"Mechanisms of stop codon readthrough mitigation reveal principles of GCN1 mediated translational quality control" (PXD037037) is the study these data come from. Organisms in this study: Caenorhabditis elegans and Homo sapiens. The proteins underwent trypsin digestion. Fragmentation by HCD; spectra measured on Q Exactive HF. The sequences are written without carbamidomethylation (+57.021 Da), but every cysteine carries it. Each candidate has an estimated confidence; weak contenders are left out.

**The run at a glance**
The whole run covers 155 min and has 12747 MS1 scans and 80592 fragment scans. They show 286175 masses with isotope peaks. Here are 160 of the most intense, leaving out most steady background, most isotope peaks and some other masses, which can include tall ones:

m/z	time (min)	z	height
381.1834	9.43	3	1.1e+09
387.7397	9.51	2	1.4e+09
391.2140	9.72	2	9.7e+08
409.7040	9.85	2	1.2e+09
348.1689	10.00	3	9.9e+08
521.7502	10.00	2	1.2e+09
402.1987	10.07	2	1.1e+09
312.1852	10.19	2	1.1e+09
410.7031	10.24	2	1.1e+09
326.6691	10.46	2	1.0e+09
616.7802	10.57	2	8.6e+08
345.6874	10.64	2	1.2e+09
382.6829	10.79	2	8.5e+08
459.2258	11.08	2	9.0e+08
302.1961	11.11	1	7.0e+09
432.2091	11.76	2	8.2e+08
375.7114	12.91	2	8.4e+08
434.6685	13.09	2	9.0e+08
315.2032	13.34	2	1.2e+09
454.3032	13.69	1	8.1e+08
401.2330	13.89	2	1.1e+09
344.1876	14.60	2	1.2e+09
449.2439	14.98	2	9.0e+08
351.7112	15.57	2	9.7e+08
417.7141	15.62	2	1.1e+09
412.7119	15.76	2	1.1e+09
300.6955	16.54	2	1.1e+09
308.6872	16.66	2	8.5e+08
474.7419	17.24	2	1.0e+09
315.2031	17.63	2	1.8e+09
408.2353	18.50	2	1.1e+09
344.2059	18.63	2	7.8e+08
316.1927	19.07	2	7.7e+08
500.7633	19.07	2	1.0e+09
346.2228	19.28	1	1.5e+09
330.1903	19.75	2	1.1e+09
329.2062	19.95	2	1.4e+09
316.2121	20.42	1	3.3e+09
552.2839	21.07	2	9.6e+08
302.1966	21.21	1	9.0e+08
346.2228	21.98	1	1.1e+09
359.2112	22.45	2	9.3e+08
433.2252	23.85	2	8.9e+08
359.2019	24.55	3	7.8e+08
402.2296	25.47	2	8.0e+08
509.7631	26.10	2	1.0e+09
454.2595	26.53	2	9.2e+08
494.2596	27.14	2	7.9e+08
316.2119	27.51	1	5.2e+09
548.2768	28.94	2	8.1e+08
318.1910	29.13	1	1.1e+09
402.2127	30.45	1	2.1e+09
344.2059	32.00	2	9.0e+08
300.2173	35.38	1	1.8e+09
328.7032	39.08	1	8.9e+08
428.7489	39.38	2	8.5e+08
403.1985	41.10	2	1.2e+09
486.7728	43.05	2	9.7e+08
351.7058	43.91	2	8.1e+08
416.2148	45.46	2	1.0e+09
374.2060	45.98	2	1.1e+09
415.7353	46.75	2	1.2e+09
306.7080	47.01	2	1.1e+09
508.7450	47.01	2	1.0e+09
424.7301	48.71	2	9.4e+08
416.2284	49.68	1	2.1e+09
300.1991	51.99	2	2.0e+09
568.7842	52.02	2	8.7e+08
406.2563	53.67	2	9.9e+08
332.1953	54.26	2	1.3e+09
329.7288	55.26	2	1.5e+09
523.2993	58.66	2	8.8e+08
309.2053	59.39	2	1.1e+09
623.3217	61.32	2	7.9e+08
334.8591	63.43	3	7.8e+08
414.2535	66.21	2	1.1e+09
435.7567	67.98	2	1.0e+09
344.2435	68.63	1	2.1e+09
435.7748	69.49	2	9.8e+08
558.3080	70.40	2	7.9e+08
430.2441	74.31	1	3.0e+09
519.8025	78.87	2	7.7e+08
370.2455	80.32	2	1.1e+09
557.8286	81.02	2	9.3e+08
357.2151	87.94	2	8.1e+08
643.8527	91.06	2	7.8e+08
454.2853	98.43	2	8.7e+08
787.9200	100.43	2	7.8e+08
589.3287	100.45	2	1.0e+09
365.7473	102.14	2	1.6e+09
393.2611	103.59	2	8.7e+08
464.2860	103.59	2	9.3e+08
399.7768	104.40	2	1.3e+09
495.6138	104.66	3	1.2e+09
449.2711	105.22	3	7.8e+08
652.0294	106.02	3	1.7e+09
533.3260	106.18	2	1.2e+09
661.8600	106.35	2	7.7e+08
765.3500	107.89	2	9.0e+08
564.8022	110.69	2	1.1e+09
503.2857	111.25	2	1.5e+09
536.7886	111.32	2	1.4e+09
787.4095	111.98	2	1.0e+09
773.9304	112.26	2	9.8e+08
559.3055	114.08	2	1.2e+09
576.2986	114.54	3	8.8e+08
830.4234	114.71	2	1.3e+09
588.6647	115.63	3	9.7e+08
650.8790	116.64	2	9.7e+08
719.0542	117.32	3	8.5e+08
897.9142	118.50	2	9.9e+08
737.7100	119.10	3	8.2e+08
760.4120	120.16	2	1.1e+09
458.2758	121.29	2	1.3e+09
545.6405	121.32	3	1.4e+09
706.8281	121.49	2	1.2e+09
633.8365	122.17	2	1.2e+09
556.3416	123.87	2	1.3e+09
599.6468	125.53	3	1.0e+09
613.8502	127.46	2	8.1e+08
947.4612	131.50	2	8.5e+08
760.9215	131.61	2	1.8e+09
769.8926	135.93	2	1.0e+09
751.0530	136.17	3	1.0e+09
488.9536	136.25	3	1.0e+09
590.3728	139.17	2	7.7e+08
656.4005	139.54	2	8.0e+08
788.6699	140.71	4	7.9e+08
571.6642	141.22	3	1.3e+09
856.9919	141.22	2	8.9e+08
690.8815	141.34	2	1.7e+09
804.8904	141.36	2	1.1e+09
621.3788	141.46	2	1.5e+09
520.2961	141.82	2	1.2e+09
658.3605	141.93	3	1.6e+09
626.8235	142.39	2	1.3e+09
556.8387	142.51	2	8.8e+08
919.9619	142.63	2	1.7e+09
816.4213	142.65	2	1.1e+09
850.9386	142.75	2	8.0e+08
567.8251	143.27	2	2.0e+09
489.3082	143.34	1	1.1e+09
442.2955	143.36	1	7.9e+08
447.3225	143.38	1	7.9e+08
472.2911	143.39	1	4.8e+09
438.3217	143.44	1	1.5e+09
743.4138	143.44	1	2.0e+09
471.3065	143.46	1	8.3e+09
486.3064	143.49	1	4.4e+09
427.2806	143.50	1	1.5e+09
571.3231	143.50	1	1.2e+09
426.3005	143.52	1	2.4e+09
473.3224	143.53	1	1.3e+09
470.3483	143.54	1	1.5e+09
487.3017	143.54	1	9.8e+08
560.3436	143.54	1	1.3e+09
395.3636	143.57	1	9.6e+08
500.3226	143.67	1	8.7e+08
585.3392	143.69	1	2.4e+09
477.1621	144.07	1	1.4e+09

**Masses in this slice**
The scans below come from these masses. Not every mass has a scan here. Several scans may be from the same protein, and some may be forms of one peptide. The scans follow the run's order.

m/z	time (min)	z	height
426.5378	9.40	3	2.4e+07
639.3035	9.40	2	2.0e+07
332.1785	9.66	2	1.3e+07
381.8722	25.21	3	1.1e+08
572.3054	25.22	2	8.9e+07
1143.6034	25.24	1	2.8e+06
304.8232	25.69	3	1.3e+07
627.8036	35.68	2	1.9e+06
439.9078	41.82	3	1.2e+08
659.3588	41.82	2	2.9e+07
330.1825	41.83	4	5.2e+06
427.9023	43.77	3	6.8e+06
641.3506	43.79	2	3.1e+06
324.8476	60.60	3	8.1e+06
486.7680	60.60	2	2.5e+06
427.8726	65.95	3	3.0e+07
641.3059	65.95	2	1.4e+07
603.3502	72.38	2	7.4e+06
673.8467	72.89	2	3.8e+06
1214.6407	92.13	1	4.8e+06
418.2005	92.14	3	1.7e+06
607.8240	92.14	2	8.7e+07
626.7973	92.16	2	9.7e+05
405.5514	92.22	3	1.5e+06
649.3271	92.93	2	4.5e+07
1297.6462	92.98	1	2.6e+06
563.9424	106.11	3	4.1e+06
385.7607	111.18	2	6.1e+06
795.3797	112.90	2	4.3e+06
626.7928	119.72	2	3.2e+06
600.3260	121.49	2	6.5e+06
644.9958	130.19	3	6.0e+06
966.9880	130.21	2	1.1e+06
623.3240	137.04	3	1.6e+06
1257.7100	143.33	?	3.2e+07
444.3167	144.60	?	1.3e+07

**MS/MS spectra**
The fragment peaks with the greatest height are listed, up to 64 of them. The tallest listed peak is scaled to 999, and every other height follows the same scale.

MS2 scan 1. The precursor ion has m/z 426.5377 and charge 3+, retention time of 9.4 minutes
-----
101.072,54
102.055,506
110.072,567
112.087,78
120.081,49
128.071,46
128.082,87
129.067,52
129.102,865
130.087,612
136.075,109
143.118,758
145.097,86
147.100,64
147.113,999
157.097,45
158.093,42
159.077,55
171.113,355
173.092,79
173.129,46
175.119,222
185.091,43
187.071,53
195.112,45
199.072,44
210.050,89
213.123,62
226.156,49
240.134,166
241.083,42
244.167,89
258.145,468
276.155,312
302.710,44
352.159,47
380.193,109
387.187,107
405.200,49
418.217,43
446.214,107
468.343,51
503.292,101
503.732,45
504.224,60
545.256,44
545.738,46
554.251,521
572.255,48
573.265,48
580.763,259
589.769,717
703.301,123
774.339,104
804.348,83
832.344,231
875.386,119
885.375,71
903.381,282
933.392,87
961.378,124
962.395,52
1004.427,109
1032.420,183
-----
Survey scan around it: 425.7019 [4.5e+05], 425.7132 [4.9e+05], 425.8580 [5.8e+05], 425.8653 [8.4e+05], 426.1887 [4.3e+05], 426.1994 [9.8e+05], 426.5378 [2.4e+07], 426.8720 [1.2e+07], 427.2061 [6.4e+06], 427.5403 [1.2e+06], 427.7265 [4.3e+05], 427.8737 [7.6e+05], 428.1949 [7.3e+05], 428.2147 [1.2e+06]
First choice: VATDRESNEEK
Certainty: almost certain, 99%
From: Methionine aminopeptidase 2 (map-2, H1UBK1)
Identified fragments: E immonium at 102.06, R-NH3 immonium at 112.09, y1-H2O at 129.10, y1-NH3 at 130.09, a2 at 143.12, int(AT-CO) at 145.10, y1 at 147.11, b2 at 171.11, int(AT) at 173.09, a3 at 244.17, y2-H2O at 258.15, y2 at 276.16, b7++ at 380.19, b4 at 387.19, y3 at 405.20, y7++ at 446.21, y8++ at 503.73, y9-NH3++ at 545.74, y9++ at 554.25, y10-H2O++ at 580.76, y10++ at 589.77

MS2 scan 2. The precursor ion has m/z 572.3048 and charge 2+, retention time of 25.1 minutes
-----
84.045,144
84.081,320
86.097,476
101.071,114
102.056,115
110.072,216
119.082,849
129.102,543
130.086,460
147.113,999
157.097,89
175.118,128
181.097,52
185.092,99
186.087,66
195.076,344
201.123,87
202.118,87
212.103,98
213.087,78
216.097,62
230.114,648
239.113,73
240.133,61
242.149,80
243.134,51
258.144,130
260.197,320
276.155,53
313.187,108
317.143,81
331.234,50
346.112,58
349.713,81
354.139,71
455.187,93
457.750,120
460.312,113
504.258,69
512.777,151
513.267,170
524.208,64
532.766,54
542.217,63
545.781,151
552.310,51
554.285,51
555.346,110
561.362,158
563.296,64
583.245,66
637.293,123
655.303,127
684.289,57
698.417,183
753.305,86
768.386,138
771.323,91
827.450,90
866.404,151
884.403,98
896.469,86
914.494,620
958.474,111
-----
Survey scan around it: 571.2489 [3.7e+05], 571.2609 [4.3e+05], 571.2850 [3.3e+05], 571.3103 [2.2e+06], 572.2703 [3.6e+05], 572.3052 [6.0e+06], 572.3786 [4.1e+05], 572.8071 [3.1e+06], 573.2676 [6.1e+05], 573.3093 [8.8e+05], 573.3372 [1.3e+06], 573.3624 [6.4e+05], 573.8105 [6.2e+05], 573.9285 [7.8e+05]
First choice: TQSEHTSLLK
Certainty: almost certain, 99%
From: Large ribosomal subunit protein eL33 (rpl-35A, P49180)
Identified fragments: E-H2O immonium at 84.05, K-NH3 immonium at 84.08, L/I immonium at 86.10, Q immonium at 101.07, E immonium at 102.06, H immonium at 110.07, y1-H2O at 129.10, y1-NH3 at 130.09, y1 at 147.11, int(SL) at 201.12, a2 at 202.12, b2-H2O at 212.10, b2-NH3 at 213.09, int(QS) at 216.10, b2 at 230.11, int(HT) at 239.11, y2 at 260.20, b3 at 317.14, y6++ at 349.71, int(SEH) at 354.14, int(SEHT) at 455.19, y8++ at 457.75, y4 at 460.31, y9-H2O++ at 512.78, y9-NH3++ at 513.27, y5 at 561.36, precursor-H2O++ at 563.30, b5 at 583.25, b6 at 684.29, y6 at 698.42, b7-H2O at 753.31, b7 at 771.32, y7 at 827.45, b8-H2O at 866.40, b8 at 884.40, y8-H2O at 896.47, y8 at 914.49

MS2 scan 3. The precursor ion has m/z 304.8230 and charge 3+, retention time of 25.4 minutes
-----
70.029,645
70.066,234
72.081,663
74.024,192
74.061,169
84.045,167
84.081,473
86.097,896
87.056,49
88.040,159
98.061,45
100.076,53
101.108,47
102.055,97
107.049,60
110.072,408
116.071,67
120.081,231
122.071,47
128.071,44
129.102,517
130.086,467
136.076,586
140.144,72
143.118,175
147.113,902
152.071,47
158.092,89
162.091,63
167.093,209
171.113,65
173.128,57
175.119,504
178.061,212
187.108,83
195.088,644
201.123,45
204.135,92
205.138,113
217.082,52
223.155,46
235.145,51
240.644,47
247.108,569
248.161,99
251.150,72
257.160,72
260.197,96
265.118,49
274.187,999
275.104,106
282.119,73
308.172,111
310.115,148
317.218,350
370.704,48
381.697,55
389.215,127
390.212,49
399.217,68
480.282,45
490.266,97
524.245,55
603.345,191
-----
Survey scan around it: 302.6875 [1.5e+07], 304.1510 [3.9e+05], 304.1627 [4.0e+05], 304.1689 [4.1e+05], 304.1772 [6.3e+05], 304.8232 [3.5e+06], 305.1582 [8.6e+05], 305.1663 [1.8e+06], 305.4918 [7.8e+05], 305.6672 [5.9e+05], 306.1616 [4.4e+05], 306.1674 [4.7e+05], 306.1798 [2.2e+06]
First choice: N(+0.98)GHLTDVR
Certainty: almost certain, 98%
From: NADH dehydrogenase [ubiquinone] 1 alpha subcomplex subunit 6 (nuo-3, O18236)
Identified fragments: V immonium at 72.08, T immonium at 74.06, L/I immonium at 86.10, a1 at 88.04, H immonium at 110.07, y1-NH3 at 158.09, y1 at 175.12, y2-NH3 at 257.16, y2 at 274.19, a3 at 282.12, int(GHL) at 308.17, b3 at 310.12, y6++ at 370.70, y3 at 389.22, y7-H2O++ at 390.21, y7++ at 399.22, y4 at 490.27, b5 at 524.25, y5 at 603.35

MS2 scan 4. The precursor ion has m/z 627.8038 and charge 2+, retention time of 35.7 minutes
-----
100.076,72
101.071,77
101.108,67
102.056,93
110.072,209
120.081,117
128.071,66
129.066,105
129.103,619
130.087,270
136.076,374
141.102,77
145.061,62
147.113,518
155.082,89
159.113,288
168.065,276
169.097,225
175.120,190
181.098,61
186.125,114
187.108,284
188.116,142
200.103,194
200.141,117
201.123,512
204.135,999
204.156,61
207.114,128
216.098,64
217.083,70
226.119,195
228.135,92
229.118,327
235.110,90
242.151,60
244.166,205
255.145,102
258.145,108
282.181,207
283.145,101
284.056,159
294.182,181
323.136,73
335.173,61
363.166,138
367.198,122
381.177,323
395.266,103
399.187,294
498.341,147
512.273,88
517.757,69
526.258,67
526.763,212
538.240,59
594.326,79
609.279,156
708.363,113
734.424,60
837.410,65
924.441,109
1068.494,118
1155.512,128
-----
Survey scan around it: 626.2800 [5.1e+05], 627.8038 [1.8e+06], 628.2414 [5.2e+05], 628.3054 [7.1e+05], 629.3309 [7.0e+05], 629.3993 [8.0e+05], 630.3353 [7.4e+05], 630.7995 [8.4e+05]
First choice: VSGSSENSNVFK
Certainty: almost certain, 99%
From: DOMON domain-containing protein (C13B4.1, A0A486WXC8)
Identified fragments: K immonium at 101.11, E immonium at 102.06, F immonium at 120.08, y1-H2O at 129.10, y1-NH3 at 130.09, y1 at 147.11, a2 at 159.11, b2-H2O at 169.10, b2 at 187.11, b3-H2O at 226.12, y2 at 294.18, y5 at 594.33, y6 at 708.36, y7 at 837.41, y8 at 924.44, y10 at 1068.49, y11 at 1155.51

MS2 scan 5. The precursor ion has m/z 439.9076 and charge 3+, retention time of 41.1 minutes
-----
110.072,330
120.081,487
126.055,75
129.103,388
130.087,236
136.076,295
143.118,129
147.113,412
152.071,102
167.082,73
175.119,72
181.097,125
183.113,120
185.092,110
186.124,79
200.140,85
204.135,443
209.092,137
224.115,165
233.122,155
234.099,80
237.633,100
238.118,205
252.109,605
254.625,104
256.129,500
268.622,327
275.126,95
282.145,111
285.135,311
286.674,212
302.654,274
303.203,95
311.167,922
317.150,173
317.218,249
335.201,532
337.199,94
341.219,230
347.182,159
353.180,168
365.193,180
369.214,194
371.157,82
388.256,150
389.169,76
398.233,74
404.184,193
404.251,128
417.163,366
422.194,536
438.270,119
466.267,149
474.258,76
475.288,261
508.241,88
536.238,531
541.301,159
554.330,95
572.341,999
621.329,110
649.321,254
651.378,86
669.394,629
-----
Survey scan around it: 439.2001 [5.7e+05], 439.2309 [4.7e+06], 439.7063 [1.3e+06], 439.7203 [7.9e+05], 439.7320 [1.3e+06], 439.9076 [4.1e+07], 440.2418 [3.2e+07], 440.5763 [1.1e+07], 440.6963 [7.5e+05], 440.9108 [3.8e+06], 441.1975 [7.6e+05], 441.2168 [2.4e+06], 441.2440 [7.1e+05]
First choice: FHHNIPPSALGK
Certainty: almost certain, 99%
From: Large ribosomal subunit protein eL33 (rpl-35A, P49180)
Identified fragments: H immonium at 110.07, F immonium at 120.08, y1-H2O at 129.10, y1-NH3 at 130.09, y1 at 147.11, int(PS-H2O) at 167.08, int(PS) at 185.09, y2-H2O at 186.12, y2 at 204.14, int(HN-CO) at 224.12, int(PSA-H2O) at 238.12, int(HN) at 252.11, int(PSA) at 256.13, b4++ at 268.62, int(HH) at 275.13, int(PPS) at 282.15, b2 at 285.14, y6++ at 286.67, y3 at 317.22, y7++ at 335.20, int(PPSA) at 353.18, int(HNI) at 365.19, int(PSAL) at 369.21, y4 at 388.26, int(HHN) at 389.17, b3-H2O at 404.18, b3 at 422.19, int(PPSAL) at 466.27, y5 at 475.29, a4 at 508.24, b4 at 536.24, y6-H2O at 554.33, y6 at 572.34, a5 at 621.33, b5 at 649.32, y7-H2O at 651.38, y7 at 669.39

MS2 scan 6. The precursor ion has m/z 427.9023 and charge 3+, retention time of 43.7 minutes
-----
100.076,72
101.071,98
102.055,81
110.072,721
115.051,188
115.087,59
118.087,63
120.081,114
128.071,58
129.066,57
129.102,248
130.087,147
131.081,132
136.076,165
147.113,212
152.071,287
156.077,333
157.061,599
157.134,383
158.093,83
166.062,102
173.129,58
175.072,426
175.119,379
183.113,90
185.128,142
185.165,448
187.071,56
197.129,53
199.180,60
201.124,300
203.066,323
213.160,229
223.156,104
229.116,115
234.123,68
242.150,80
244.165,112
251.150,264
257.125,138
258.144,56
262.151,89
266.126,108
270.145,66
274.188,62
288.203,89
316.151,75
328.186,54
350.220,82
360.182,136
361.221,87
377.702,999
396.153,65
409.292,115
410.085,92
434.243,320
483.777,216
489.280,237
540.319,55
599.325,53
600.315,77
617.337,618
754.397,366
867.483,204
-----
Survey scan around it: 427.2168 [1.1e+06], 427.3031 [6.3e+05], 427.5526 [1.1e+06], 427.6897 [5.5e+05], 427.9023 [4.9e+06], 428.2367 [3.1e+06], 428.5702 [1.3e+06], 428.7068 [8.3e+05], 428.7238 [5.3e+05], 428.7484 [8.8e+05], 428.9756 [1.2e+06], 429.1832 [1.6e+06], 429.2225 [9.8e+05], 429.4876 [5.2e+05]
First choice: SDIVLHQQVSR
Certainty: almost certain, 99%
From: Putative UDP-glucuronosyltransferase ugt-58 (ugt-58, Q20086)
Identified fragments: Q immonium at 101.07, H immonium at 110.07, y1-NH3 at 158.09, a2 at 175.07, y1 at 175.12, int(IV-CO) at 185.17, int(DI-CO) at 201.12, b2 at 203.07, int(IV) at 213.16, int(LH-CO) at 223.16, int(DI) at 229.12, int(LH) at 251.15, int(QQ) at 257.13, y2 at 262.15, int(HQ) at 266.13, b3 at 316.15, int(DIV) at 328.19, int(VLH) at 350.22, y3 at 361.22, y6++ at 377.70, y7++ at 434.24, y8++ at 483.78, y4 at 489.28, y9++ at 540.32, y5-H2O at 599.33, y5-NH3 at 600.32, y5 at 617.34, y6 at 754.40, y7 at 867.48

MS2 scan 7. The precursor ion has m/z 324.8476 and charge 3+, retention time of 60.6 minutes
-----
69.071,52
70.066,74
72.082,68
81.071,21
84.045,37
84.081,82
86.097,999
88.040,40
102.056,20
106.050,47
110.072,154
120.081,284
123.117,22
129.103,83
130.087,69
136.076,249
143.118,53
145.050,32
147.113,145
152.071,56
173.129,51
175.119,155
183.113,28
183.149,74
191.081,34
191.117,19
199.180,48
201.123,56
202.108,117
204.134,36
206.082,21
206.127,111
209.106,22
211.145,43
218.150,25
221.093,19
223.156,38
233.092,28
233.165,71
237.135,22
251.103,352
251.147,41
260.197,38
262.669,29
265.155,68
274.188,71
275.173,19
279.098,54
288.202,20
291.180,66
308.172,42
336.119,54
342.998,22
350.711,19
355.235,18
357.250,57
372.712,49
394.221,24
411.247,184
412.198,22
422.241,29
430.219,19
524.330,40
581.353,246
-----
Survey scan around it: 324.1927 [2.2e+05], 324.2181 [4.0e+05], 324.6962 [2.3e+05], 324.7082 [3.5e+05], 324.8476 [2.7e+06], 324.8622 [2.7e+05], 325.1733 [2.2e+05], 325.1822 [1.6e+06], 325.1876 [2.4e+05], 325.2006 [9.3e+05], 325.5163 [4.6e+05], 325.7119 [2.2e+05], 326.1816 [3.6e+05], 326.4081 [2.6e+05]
First choice: IDYGIHVR
Certainty: almost certain, 99%
From: Methionine aminopeptidase 2 (map-2, H1UBK1)
Identified fragments: V immonium at 72.08, L/I immonium at 86.10, D immonium at 88.04, H immonium at 110.07, Y immonium at 136.08, y1 at 175.12, a2 at 201.12, y3++ at 206.13, int(YG) at 221.09, int(HV) at 237.14, int(DY-CO) at 251.10, y4++ at 262.67, y2 at 274.19, int(DY) at 279.10, y5++ at 291.18, int(GIH) at 308.17, int(DYG) at 336.12, y6++ at 372.71, y3-NH3 at 394.22, y3 at 411.25, y4 at 524.33, y5 at 581.35

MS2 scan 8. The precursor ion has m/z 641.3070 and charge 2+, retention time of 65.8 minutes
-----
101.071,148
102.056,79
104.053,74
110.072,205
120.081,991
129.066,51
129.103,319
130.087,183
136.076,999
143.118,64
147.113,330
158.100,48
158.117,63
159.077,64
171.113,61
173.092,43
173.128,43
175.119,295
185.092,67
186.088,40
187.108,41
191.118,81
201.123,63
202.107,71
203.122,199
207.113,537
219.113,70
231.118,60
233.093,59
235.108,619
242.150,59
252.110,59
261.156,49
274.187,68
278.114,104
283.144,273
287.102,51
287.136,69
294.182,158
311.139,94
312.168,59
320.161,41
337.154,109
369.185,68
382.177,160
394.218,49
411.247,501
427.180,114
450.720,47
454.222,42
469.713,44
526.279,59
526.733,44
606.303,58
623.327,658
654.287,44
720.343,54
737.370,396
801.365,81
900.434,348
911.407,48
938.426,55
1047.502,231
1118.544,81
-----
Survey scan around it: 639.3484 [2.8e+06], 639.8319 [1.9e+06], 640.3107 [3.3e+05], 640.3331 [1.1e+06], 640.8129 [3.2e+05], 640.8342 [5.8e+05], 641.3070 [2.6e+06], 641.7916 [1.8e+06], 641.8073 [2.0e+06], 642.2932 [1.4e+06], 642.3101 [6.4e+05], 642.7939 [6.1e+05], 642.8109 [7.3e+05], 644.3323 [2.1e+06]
First choice: YAFYNPDHVR
Certainty: almost certain, 99%
From: NADH dehydrogenase [ubiquinone] 1 alpha subcomplex subunit 6 (nuo-3, O18236)
Identified fragments: H immonium at 110.07, F immonium at 120.08, Y immonium at 136.08, y1 at 175.12, int(AF-CO) at 191.12, a2 at 207.11, int(AF) at 219.11, b2 at 235.11, y2 at 274.19, int(YN) at 278.11, int(FY-CO) at 283.14, int(FY) at 311.14, y5++ at 312.17, y6++ at 369.19, b3 at 382.18, y3-NH3 at 394.22, y3 at 411.25, y7++ at 450.72, y4 at 526.28, y5-NH3 at 606.30, y5 at 623.33, y6-NH3 at 720.34, y6 at 737.37, y7 at 900.43, y8 at 1047.50, y9 at 1118.54

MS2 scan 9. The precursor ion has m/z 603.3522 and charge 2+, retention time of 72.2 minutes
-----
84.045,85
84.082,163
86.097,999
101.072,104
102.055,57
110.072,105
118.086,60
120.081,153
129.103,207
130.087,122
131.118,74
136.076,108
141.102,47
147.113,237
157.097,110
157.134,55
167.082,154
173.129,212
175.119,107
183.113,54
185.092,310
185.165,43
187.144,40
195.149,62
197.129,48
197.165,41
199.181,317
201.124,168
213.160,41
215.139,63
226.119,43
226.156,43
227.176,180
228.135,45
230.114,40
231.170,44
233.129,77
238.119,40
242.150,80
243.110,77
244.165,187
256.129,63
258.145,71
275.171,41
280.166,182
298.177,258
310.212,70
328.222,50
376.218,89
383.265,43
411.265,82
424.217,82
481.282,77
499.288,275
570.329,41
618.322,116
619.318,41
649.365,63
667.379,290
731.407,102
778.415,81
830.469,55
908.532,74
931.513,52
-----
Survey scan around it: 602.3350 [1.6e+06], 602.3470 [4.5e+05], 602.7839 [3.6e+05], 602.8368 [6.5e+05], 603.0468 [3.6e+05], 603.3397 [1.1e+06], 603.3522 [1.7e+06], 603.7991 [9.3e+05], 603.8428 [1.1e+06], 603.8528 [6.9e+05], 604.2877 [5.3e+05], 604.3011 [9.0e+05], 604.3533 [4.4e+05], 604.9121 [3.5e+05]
First choice: PSILQPAPGTPK
Certainty: highly likely, 90%
From: Nuclear Pore complex Protein (npp-9, Q86G90)
Identified fragments: Q-NH3 immonium at 84.05, K-NH3 immonium at 84.08, L/I immonium at 86.10, Q immonium at 101.07, y1-H2O at 129.10, y1-NH3 at 130.09, y1 at 147.11, a2 at 157.10, b2-H2O at 167.08, int(SI-CO) at 173.13, int(SI-H2O) at 183.11, b2 at 185.09, int(IL-CO) at 199.18, int(SI) at 201.12, int(QP) at 226.12, y2-H2O at 226.16, int(IL) at 227.18, int(PGT-H2O) at 238.12, int(LQ) at 242.15, y2 at 244.17, int(PGT) at 256.13, b3-H2O at 280.17, b3 at 298.18, a4 at 383.27, b4 at 411.27, int(PAPGT) at 424.22, y5-H2O at 481.28, y5 at 499.29, y6 at 570.33, y7-H2O at 649.37, y7 at 667.38, y8-NH3 at 778.42

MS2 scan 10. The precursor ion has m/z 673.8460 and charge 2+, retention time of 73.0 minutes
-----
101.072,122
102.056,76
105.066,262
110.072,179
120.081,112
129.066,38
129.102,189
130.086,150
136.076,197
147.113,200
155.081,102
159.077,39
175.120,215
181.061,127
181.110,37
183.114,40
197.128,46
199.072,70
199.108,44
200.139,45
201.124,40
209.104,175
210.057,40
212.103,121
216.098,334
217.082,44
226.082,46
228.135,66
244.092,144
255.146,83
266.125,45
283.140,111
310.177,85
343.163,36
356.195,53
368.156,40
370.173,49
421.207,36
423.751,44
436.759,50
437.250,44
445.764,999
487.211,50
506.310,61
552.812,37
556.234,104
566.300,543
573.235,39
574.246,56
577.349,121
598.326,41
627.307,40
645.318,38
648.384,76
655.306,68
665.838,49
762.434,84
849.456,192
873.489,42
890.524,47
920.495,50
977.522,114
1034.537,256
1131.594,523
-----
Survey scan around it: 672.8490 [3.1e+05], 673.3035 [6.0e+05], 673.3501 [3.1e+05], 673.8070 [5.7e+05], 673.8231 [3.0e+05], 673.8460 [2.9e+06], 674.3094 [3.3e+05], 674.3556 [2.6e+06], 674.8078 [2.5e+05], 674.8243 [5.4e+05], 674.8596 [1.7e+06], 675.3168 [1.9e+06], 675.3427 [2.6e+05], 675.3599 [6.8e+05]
First choice: SQPGGASNAAAFIR
Certainty: almost certain, 99%
From: 26S proteasome non-ATPase regulatory subunit 1 (rpn-2, Q18115)
Identified fragments: Q immonium at 101.07, F immonium at 120.08, y1 at 175.12, b2-NH3 at 199.07, int(PGG) at 212.10, b2 at 216.10, int(QPG) at 283.14, b4 at 370.17, y4 at 506.31, y12++ at 566.30, y5 at 577.35, y6 at 648.38, y7 at 762.43, y8 at 849.46, y9 at 920.50, y10 at 977.52, y11 at 1034.54, y12 at 1131.59

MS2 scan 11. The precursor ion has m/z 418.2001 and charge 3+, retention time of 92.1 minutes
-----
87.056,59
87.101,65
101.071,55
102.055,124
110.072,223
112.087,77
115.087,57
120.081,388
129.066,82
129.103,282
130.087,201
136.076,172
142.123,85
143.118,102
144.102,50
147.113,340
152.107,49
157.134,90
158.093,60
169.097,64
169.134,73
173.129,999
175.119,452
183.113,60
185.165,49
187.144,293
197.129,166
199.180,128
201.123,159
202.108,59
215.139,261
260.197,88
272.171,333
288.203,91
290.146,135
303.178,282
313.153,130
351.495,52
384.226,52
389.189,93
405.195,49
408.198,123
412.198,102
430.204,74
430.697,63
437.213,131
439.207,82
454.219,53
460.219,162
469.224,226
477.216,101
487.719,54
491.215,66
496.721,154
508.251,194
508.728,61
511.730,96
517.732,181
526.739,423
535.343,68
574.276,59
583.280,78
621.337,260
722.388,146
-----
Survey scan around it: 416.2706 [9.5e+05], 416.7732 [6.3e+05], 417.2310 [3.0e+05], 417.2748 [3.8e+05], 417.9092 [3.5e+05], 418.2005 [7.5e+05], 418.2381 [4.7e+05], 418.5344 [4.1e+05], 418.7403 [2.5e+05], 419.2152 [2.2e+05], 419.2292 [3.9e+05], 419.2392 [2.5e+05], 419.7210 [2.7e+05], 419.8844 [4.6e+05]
First choice: SLDQLSLGEPR, carrying a calcium ion in place of two protons (+37.947 Da) at an undetermined site
Certainty: highly likely, 90%
From: Cytochrome c oxidase subunit 2 (ctc-2, P24894)
Identified fragments: Q immonium at 101.07, R-NH3 immonium at 112.09, y1-NH3 at 158.09, a2 at 173.13, y1 at 175.12, b2-H2O at 183.11, b2 at 201.12, y2 at 272.17, y8+++ at 313.15, y9+++ at 351.50, y10+++ at 389.19, y7++ at 405.20, precursor-H2O+++ at 412.20, y8-H2O++ at 460.22, y8++ at 469.22, y9-H2O++ at 517.73, y9++ at 526.74, y10-H2O++ at 574.28, y10++ at 583.28

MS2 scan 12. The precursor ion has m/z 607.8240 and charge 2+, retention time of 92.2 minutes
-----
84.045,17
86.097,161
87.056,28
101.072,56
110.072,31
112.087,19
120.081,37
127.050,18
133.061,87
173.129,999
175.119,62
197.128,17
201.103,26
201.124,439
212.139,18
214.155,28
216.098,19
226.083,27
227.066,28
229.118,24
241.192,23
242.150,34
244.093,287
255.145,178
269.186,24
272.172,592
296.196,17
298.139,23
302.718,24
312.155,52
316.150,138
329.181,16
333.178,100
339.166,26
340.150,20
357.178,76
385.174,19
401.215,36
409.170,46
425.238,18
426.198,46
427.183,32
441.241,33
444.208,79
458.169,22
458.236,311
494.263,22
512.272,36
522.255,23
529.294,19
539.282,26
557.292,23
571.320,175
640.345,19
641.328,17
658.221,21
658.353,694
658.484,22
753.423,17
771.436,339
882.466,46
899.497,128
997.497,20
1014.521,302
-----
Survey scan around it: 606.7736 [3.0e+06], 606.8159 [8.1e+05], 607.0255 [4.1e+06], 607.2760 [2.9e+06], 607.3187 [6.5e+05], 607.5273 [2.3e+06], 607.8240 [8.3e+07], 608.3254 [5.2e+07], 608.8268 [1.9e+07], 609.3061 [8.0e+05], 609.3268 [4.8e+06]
Compared with scan 11, this peptide measures about 37.95 Da lighter. Recurring here: scan 11's b2, y1 and y2.
First choice: SLDQLSLGEPR
Certainty: almost certain, 99%
From: Cytochrome c oxidase subunit 2 (ctc-2, P24894)
Identified fragments: E-H2O immonium at 84.05, L/I immonium at 86.10, Q immonium at 101.07, R-NH3 immonium at 112.09, a2 at 173.13, y1 at 175.12, b2 at 201.12, int(QL-CO) at 214.16, int(DQ-CO) at 216.10, int(LD) at 229.12, int(QL) at 242.15, int(DQ) at 244.09, y2-NH3 at 255.15, y2 at 272.17, b3-H2O at 298.14, b3 at 316.15, int(QLS) at 329.18, int(LDQ) at 357.18, y3 at 401.22, b4-H2O at 426.20, b4-NH3 at 427.18, y8-H2O++ at 441.24, b4 at 444.21, y4 at 458.24, a5 at 529.29, b5-H2O at 539.28, b5 at 557.29, y5 at 571.32, y6-H2O at 640.35, y6-NH3 at 641.33, y6 at 658.35, y7-H2O at 753.42, y7 at 771.44, y8-NH3 at 882.47, y8 at 899.50, y9-NH3 at 997.50, y9 at 1014.52

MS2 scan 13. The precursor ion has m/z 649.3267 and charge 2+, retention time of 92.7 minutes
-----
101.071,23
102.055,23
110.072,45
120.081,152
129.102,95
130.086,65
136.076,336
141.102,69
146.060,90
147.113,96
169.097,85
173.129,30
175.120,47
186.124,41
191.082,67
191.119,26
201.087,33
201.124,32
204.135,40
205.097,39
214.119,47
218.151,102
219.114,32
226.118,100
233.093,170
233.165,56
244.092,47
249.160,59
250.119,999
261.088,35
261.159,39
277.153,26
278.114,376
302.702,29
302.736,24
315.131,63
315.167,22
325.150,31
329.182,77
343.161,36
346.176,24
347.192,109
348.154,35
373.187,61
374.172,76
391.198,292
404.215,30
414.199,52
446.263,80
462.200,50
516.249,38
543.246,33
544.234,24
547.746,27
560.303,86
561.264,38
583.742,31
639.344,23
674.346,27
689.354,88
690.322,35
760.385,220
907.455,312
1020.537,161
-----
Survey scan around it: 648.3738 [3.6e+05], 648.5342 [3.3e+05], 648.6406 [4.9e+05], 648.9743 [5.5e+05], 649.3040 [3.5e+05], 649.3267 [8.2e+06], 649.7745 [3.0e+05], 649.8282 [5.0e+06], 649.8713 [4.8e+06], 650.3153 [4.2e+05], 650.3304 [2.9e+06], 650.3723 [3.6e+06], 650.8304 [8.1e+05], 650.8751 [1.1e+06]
First choice: NYLFAENVEAK
Certainty: almost certain, 99%
From: NADH dehydrogenase [ubiquinone] 1 alpha subcomplex subunit 6 (nuo-3, O18236)
Identified fragments: E immonium at 102.06, F immonium at 120.08, y1-H2O at 129.10, y1-NH3 at 130.09, Y immonium at 136.08, y1 at 147.11, int(NV-CO) at 186.12, int(FA-CO) at 191.12, int(AE) at 201.09, y2-NH3 at 201.12, int(NV) at 214.12, y2 at 218.15, int(FA) at 219.11, int(LF-CO) at 233.17, int(EN) at 244.09, int(YL-CO) at 249.16, a2 at 250.12, b2-NH3 at 261.09, int(LF) at 261.16, int(YL) at 277.15, b2 at 278.11, int(AEN) at 315.13, int(ENV-H2O) at 325.15, y3-H2O at 329.18, int(ENV) at 343.16, y3 at 347.19, int(FAE) at 348.15, b3-H2O at 373.19, b3-NH3 at 374.17, b3 at 391.20, int(AENV) at 414.20, y4 at 446.26, int(FAEN) at 462.20, y5 at 560.30, y6 at 689.35, y7 at 760.39, y8 at 907.46, y9 at 1020.54

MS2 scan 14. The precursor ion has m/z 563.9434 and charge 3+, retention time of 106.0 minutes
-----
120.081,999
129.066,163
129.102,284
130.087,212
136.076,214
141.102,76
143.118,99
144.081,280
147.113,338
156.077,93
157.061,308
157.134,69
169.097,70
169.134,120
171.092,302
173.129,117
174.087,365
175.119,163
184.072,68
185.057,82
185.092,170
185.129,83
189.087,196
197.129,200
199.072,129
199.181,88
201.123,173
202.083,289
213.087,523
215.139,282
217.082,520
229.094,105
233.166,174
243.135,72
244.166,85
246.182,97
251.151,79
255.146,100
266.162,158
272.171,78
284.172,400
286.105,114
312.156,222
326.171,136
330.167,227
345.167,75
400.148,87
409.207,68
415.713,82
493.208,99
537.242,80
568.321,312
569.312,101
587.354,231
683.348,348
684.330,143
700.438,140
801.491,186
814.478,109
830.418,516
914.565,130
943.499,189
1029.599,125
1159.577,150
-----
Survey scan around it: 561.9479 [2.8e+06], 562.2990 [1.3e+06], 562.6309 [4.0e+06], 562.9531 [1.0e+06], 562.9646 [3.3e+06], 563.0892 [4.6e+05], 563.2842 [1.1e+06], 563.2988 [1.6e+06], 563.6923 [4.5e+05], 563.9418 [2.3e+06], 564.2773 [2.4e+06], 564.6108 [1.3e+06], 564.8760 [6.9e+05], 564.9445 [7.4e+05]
First choice: NSSEISEIFDGNLHK
Certainty: almost certain, 99%
From: Nuclear export mediator factor NEMF (CELE_Y82E9BR.18, Q9BKR5)
Identified fragments: F immonium at 120.08, y1-H2O at 129.10, y1-NH3 at 130.09, y1 at 147.11, a2 at 174.09, b2-H2O at 184.07, b2-NH3 at 185.06, b2 at 202.08, y2-H2O at 266.16, y2 at 284.17, int(SEI-H2O) at 312.16, int(SEI) at 330.17, b4-H2O at 400.15, y7++ at 415.71, y5 at 568.32, y6 at 683.35, y7 at 830.42, y8 at 943.50, y10 at 1159.58

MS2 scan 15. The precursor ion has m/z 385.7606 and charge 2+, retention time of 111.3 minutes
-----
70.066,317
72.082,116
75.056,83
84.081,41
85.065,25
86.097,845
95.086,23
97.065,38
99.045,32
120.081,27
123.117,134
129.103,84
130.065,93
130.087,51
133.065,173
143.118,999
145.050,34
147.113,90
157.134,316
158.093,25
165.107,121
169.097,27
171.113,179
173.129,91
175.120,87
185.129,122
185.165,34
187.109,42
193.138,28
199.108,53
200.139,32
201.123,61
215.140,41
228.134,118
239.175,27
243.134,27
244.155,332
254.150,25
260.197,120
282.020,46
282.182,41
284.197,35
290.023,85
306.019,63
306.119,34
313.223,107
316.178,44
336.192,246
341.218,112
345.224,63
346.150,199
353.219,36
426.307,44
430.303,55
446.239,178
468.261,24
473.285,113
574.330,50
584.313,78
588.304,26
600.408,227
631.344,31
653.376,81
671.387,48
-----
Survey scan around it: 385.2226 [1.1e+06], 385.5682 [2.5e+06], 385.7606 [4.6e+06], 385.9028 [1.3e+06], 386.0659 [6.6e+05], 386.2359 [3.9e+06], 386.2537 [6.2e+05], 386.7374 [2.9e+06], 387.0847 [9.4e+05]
First choice: GIGLGLLK
Certainty: more likely than not, 65%
From: DeHydrogenases, Short chain (CELE_F20G2.2, Q93545), if the peptide is right
Identified fragments: K-NH3 immonium at 84.08, L/I immonium at 86.10, y1-H2O at 129.10, y1-NH3 at 130.09, a2 at 143.12, y1 at 147.11, b2 at 171.11, a3 at 200.14, b3 at 228.13, y2 at 260.20, a4 at 313.22, b4 at 341.22, y4 at 430.30, y6 at 600.41
Likely co-fragmented peptide: ALVSLPTGAGIR/3 at m/z 385.57, with y1 at 175.12, b2 at 185.13, b3 at 284.20, y3 at 345.22, y5 at 473.29, y6 at 574.33, y7 at 671.39

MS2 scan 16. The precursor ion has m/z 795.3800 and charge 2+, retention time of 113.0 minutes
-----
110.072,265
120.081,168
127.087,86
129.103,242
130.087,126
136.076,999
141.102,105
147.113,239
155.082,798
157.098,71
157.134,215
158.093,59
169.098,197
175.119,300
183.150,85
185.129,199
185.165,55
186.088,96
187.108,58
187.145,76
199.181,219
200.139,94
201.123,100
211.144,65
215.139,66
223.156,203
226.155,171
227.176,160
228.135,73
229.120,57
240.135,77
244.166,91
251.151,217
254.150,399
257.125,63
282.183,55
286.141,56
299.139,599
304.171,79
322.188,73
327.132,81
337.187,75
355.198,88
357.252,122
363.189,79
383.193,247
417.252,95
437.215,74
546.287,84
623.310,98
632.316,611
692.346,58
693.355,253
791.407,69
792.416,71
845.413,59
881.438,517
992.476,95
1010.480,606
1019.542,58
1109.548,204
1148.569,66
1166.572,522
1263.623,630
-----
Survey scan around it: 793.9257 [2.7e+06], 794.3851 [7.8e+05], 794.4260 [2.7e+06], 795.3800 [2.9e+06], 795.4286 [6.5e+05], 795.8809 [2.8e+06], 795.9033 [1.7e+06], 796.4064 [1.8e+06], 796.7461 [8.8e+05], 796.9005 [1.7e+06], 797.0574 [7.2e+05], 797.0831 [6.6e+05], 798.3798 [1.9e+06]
First choice: YYPGVESTFEIER
Certainty: almost certain, 99%
From: Putative UDP-glucuronosyltransferase ugt-58 (ugt-58, Q20086)
Identified fragments: F immonium at 120.08, int(PG-CO) at 127.09, int(GV-CO) at 129.10, Y immonium at 136.08, int(PG) at 155.08, int(GV) at 157.10, y1-NH3 at 158.09, y1 at 175.12, int(VE-CO) at 201.12, int(VE) at 229.12, int(PGV) at 254.15, int(GVE) at 286.14, a2 at 299.14, b2 at 327.13, int(PGVE) at 383.19, y4 at 546.29, y11-H2O++ at 623.31, y11++ at 632.32, y5 at 693.36, y7 at 881.44, y8-H2O at 992.48, y8 at 1010.48, y9 at 1109.55, y10-H2O at 1148.57, y10 at 1166.57, y11 at 1263.62

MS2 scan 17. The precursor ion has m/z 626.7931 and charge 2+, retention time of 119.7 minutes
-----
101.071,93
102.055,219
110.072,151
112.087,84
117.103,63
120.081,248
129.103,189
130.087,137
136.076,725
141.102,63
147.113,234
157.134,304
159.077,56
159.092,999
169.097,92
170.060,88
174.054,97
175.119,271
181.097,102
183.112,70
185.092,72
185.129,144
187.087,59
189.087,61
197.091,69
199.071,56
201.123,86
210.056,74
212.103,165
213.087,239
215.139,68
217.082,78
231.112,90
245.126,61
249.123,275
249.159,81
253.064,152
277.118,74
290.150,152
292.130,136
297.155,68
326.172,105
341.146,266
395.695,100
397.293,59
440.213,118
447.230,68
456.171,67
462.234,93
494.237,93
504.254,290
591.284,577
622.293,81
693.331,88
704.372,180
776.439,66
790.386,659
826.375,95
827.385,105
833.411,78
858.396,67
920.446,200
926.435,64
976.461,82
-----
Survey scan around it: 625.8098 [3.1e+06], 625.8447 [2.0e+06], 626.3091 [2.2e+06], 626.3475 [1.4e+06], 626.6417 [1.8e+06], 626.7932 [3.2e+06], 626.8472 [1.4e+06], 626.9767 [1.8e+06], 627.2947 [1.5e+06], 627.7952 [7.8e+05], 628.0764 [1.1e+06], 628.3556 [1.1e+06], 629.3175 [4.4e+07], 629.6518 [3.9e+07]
First choice: EFWPAQFGDR
Certainty: almost certain, 99%
From: Putative UDP-glucuronosyltransferase ugt-58 (ugt-58, Q20086)
Identified fragments: Q immonium at 101.07, a1 at 102.06, R-NH3 immonium at 112.09, F immonium at 120.08, W immonium at 159.09, y1 at 175.12, a2 at 249.12, b2 at 277.12, y2 at 290.15, int(PAQ) at 297.16, y7++ at 395.70, y4 at 494.24, y5 at 622.29, y6 at 693.33, y7 at 790.39, y8 at 976.46

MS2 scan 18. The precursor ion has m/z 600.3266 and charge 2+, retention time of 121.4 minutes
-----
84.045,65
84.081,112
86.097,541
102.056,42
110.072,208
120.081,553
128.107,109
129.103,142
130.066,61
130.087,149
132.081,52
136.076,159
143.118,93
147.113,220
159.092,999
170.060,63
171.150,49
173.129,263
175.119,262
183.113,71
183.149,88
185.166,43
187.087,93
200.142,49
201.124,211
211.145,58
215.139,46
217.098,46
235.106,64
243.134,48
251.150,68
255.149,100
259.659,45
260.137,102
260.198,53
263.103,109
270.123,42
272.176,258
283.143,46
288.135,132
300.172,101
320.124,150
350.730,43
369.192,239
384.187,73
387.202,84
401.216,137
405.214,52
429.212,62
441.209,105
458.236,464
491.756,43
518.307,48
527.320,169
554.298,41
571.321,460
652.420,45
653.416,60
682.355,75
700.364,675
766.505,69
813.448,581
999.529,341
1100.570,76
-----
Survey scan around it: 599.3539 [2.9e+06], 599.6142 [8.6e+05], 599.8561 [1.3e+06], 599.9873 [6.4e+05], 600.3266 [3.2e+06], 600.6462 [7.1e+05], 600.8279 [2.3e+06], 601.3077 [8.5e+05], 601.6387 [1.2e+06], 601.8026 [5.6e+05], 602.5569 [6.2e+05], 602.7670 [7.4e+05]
First choice: VTWLEIGPER
Certainty: almost certain, 99%
From: Putative UDP-glucuronosyltransferase ugt-58 (ugt-58, Q20086)
Identified fragments: E-H2O immonium at 84.05, L/I immonium at 86.10, E immonium at 102.06, W immonium at 159.09, a2 at 173.13, y1 at 175.12, b2-H2O at 183.11, b2 at 201.12, int(LE-CO) at 215.14, int(LE) at 243.13, int(TW-CO) at 260.14, int(TW-H2O) at 270.12, int(WL-CO) at 272.18, int(TW) at 288.14, int(WL) at 300.17, b3-H2O at 369.19, y3-NH3 at 384.19, b3 at 387.20, y3 at 401.22, int(WLE) at 429.21, y4-NH3 at 441.21, y4 at 458.24, y8-NH3++ at 491.76, y5-NH3 at 554.30, y5 at 571.32, y6-H2O at 682.36, y6 at 700.36, y7 at 813.45, y8 at 999.53, y9 at 1100.57

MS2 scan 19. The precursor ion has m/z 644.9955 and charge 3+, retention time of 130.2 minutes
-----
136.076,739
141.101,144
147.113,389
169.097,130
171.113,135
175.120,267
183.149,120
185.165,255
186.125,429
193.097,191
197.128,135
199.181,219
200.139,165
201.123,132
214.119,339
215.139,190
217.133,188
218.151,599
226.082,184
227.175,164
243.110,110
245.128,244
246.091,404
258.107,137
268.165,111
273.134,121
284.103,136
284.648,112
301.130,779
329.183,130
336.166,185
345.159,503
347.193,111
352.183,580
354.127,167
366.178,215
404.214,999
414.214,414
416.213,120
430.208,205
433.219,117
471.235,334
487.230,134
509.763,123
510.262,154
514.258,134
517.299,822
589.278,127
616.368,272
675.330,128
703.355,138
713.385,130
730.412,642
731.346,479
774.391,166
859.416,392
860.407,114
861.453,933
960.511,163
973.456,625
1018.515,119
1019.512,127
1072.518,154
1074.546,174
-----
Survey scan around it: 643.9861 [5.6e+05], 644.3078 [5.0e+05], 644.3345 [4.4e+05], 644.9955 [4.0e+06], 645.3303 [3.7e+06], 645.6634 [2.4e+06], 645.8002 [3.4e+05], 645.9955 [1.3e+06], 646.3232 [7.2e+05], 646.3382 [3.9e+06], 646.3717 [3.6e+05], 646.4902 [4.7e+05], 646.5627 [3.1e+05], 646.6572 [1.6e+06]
First choice: YHLGPYQNVMNVIGEAK
Certainty: almost certain, 99%
From: GyrI-like small molecule binding domain-containing protein (CELE_T24H7.9, Q7JPE4)
Identified fragments: Y immonium at 136.08, y1 at 147.11, int(LG) at 171.11, int(NV-CO) at 186.13, y2-H2O at 200.14, y2-NH3 at 201.12, int(NV) at 214.12, y2 at 218.15, int(QN) at 243.11, int(MN) at 246.09, int(GEA) at 258.11, int(LGP) at 268.17, a2 at 273.13, b5++ at 284.65, b2 at 301.13, y3-H2O at 329.18, int(NVM) at 345.16, y3 at 347.19, b6++ at 366.18, y4 at 404.21, b3 at 414.21, b7++ at 430.21, b4 at 471.24, b8++ at 487.23, y5 at 517.30, y6 at 616.37, a6 at 703.36, y7-NH3 at 713.39, y7 at 730.41, b6 at 731.35, b7 at 859.42, y8 at 861.45, y9 at 960.51, b8 at 973.46, b9 at 1072.52, y10 at 1074.55

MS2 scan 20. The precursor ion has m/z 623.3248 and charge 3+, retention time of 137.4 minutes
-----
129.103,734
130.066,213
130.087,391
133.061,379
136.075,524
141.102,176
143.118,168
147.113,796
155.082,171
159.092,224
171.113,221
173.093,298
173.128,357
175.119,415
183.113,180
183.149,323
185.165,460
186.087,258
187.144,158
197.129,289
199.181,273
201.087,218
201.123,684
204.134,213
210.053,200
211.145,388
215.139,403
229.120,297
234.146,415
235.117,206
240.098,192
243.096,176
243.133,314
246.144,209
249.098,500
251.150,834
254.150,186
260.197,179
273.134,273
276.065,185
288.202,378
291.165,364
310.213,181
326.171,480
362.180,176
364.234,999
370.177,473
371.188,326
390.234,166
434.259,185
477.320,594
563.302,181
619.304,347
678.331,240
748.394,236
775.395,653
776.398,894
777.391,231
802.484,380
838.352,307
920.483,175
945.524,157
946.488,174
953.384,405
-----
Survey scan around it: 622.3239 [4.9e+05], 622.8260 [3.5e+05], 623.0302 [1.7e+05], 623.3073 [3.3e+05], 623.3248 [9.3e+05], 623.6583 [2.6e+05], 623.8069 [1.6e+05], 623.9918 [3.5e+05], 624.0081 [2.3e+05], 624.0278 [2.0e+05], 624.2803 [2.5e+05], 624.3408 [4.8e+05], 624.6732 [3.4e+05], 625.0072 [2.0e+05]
First choice: LHILPLDIDCDESISK
Certainty: almost certain, 99%
From: DeHydrogenases, Short chain (CELE_F20G2.2, Q93545)
Identified fragments: y1-H2O at 129.10, y1-NH3 at 130.09, y1 at 147.11, y2 at 234.15, b2 at 251.15, int(PLD) at 326.17, b3 at 364.23, y4 at 434.26, b4 at 477.32, y5 at 563.30, y6 at 678.33, b7 at 802.48, y7 at 838.35, y8 at 953.38

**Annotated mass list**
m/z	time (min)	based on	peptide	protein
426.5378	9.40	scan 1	VATDRESNEEK	map-2
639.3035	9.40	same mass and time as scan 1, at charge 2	VATDRESNEEK	map-2
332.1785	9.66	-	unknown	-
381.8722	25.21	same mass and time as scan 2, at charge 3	TQSEHTSLLK	rpl-35A
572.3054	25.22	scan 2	TQSEHTSLLK	rpl-35A
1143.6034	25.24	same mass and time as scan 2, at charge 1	TQSEHTSLLK	rpl-35A
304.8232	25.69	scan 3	N(+0.98)GHLTDVR	nuo-3
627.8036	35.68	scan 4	VSGSSENSNVFK	C13B4.1
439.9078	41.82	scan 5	FHHNIPPSALGK	rpl-35A
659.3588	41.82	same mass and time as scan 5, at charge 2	FHHNIPPSALGK	rpl-35A
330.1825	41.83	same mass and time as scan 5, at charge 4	FHHNIPPSALGK	rpl-35A
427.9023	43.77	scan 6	SDIVLHQQVSR	ugt-58
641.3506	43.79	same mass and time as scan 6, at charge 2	SDIVLHQQVSR	ugt-58
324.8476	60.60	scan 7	IDYGIHVR	map-2
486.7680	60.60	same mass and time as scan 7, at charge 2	IDYGIHVR	map-2
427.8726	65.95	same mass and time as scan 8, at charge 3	YAFYNPDHVR	nuo-3
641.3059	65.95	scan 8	YAFYNPDHVR	nuo-3
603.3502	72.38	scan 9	PSILQPAPGTPK	npp-9
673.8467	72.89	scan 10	SQPGGASNAAAFIR	rpn-2
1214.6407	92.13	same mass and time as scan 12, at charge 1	SLDQLSLGEPR	ctc-2
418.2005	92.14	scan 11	SLDQLSLGEPR and a calcium ion in place of two protons (+37.947 Da), position not fixed by the fragments	ctc-2
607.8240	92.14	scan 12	SLDQLSLGEPR	ctc-2
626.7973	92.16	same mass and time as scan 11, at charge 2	SLDQLSLGEPR with a calcium ion in place of two protons (+37.947 Da) (unlocalised)	ctc-2
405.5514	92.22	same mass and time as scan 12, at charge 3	SLDQLSLGEPR	ctc-2
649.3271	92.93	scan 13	NYLFAENVEAK	nuo-3
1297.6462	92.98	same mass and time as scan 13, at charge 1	NYLFAENVEAK	nuo-3
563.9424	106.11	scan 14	NSSEISEIFDGNLHK	Nuclear export mediator factor NEMF (Q9BKR5)
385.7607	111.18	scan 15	GIGLGLLK (uncertain)	DeHydrogenases, Short chain (Q93545), if the peptide is right
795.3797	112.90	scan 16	YYPGVESTFEIER	ugt-58
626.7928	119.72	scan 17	EFWPAQFGDR	ugt-58
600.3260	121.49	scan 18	VTWLEIGPER	ugt-58
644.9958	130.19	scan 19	YHLGPYQNVMNVIGEAK	GyrI-like small molecule binding domain-containing protein (Q7JPE4)
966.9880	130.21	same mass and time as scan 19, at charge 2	YHLGPYQNVMNVIGEAK	GyrI-like small molecule binding domain-containing protein (Q7JPE4)
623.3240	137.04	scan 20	LHILPLDIDCDESISK	DeHydrogenases, Short chain (Q93545)
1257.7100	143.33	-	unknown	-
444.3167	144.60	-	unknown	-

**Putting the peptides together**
- Scans 1 and 7: 2 peptides of Methionine aminopeptidase 2 (map-2, H1UBK1). These scans cover residues 133-143 and 238-245 of its 468 residues.
- Scans 2 and 5: 2 peptides of Large ribosomal subunit protein eL33 (rpl-35A, P49180). These scans cover residues 33-42 and 102-113 of its 124 residues.
- Scans 3, 8 and 13: 3 peptides of NADH dehydrogenase [ubiquinone] 1 alpha subcomplex subunit 6 (nuo-3, O18236). These scans cover residues 73-80 and 98-118 of its 131 residues.
- Scans 6, 16, 17 and 18: 4 peptides of Putative UDP-glucuronosyltransferase ugt-58 (ugt-58, Q20086). These scans cover residues 48-78 and 230-242 of its 533 residues.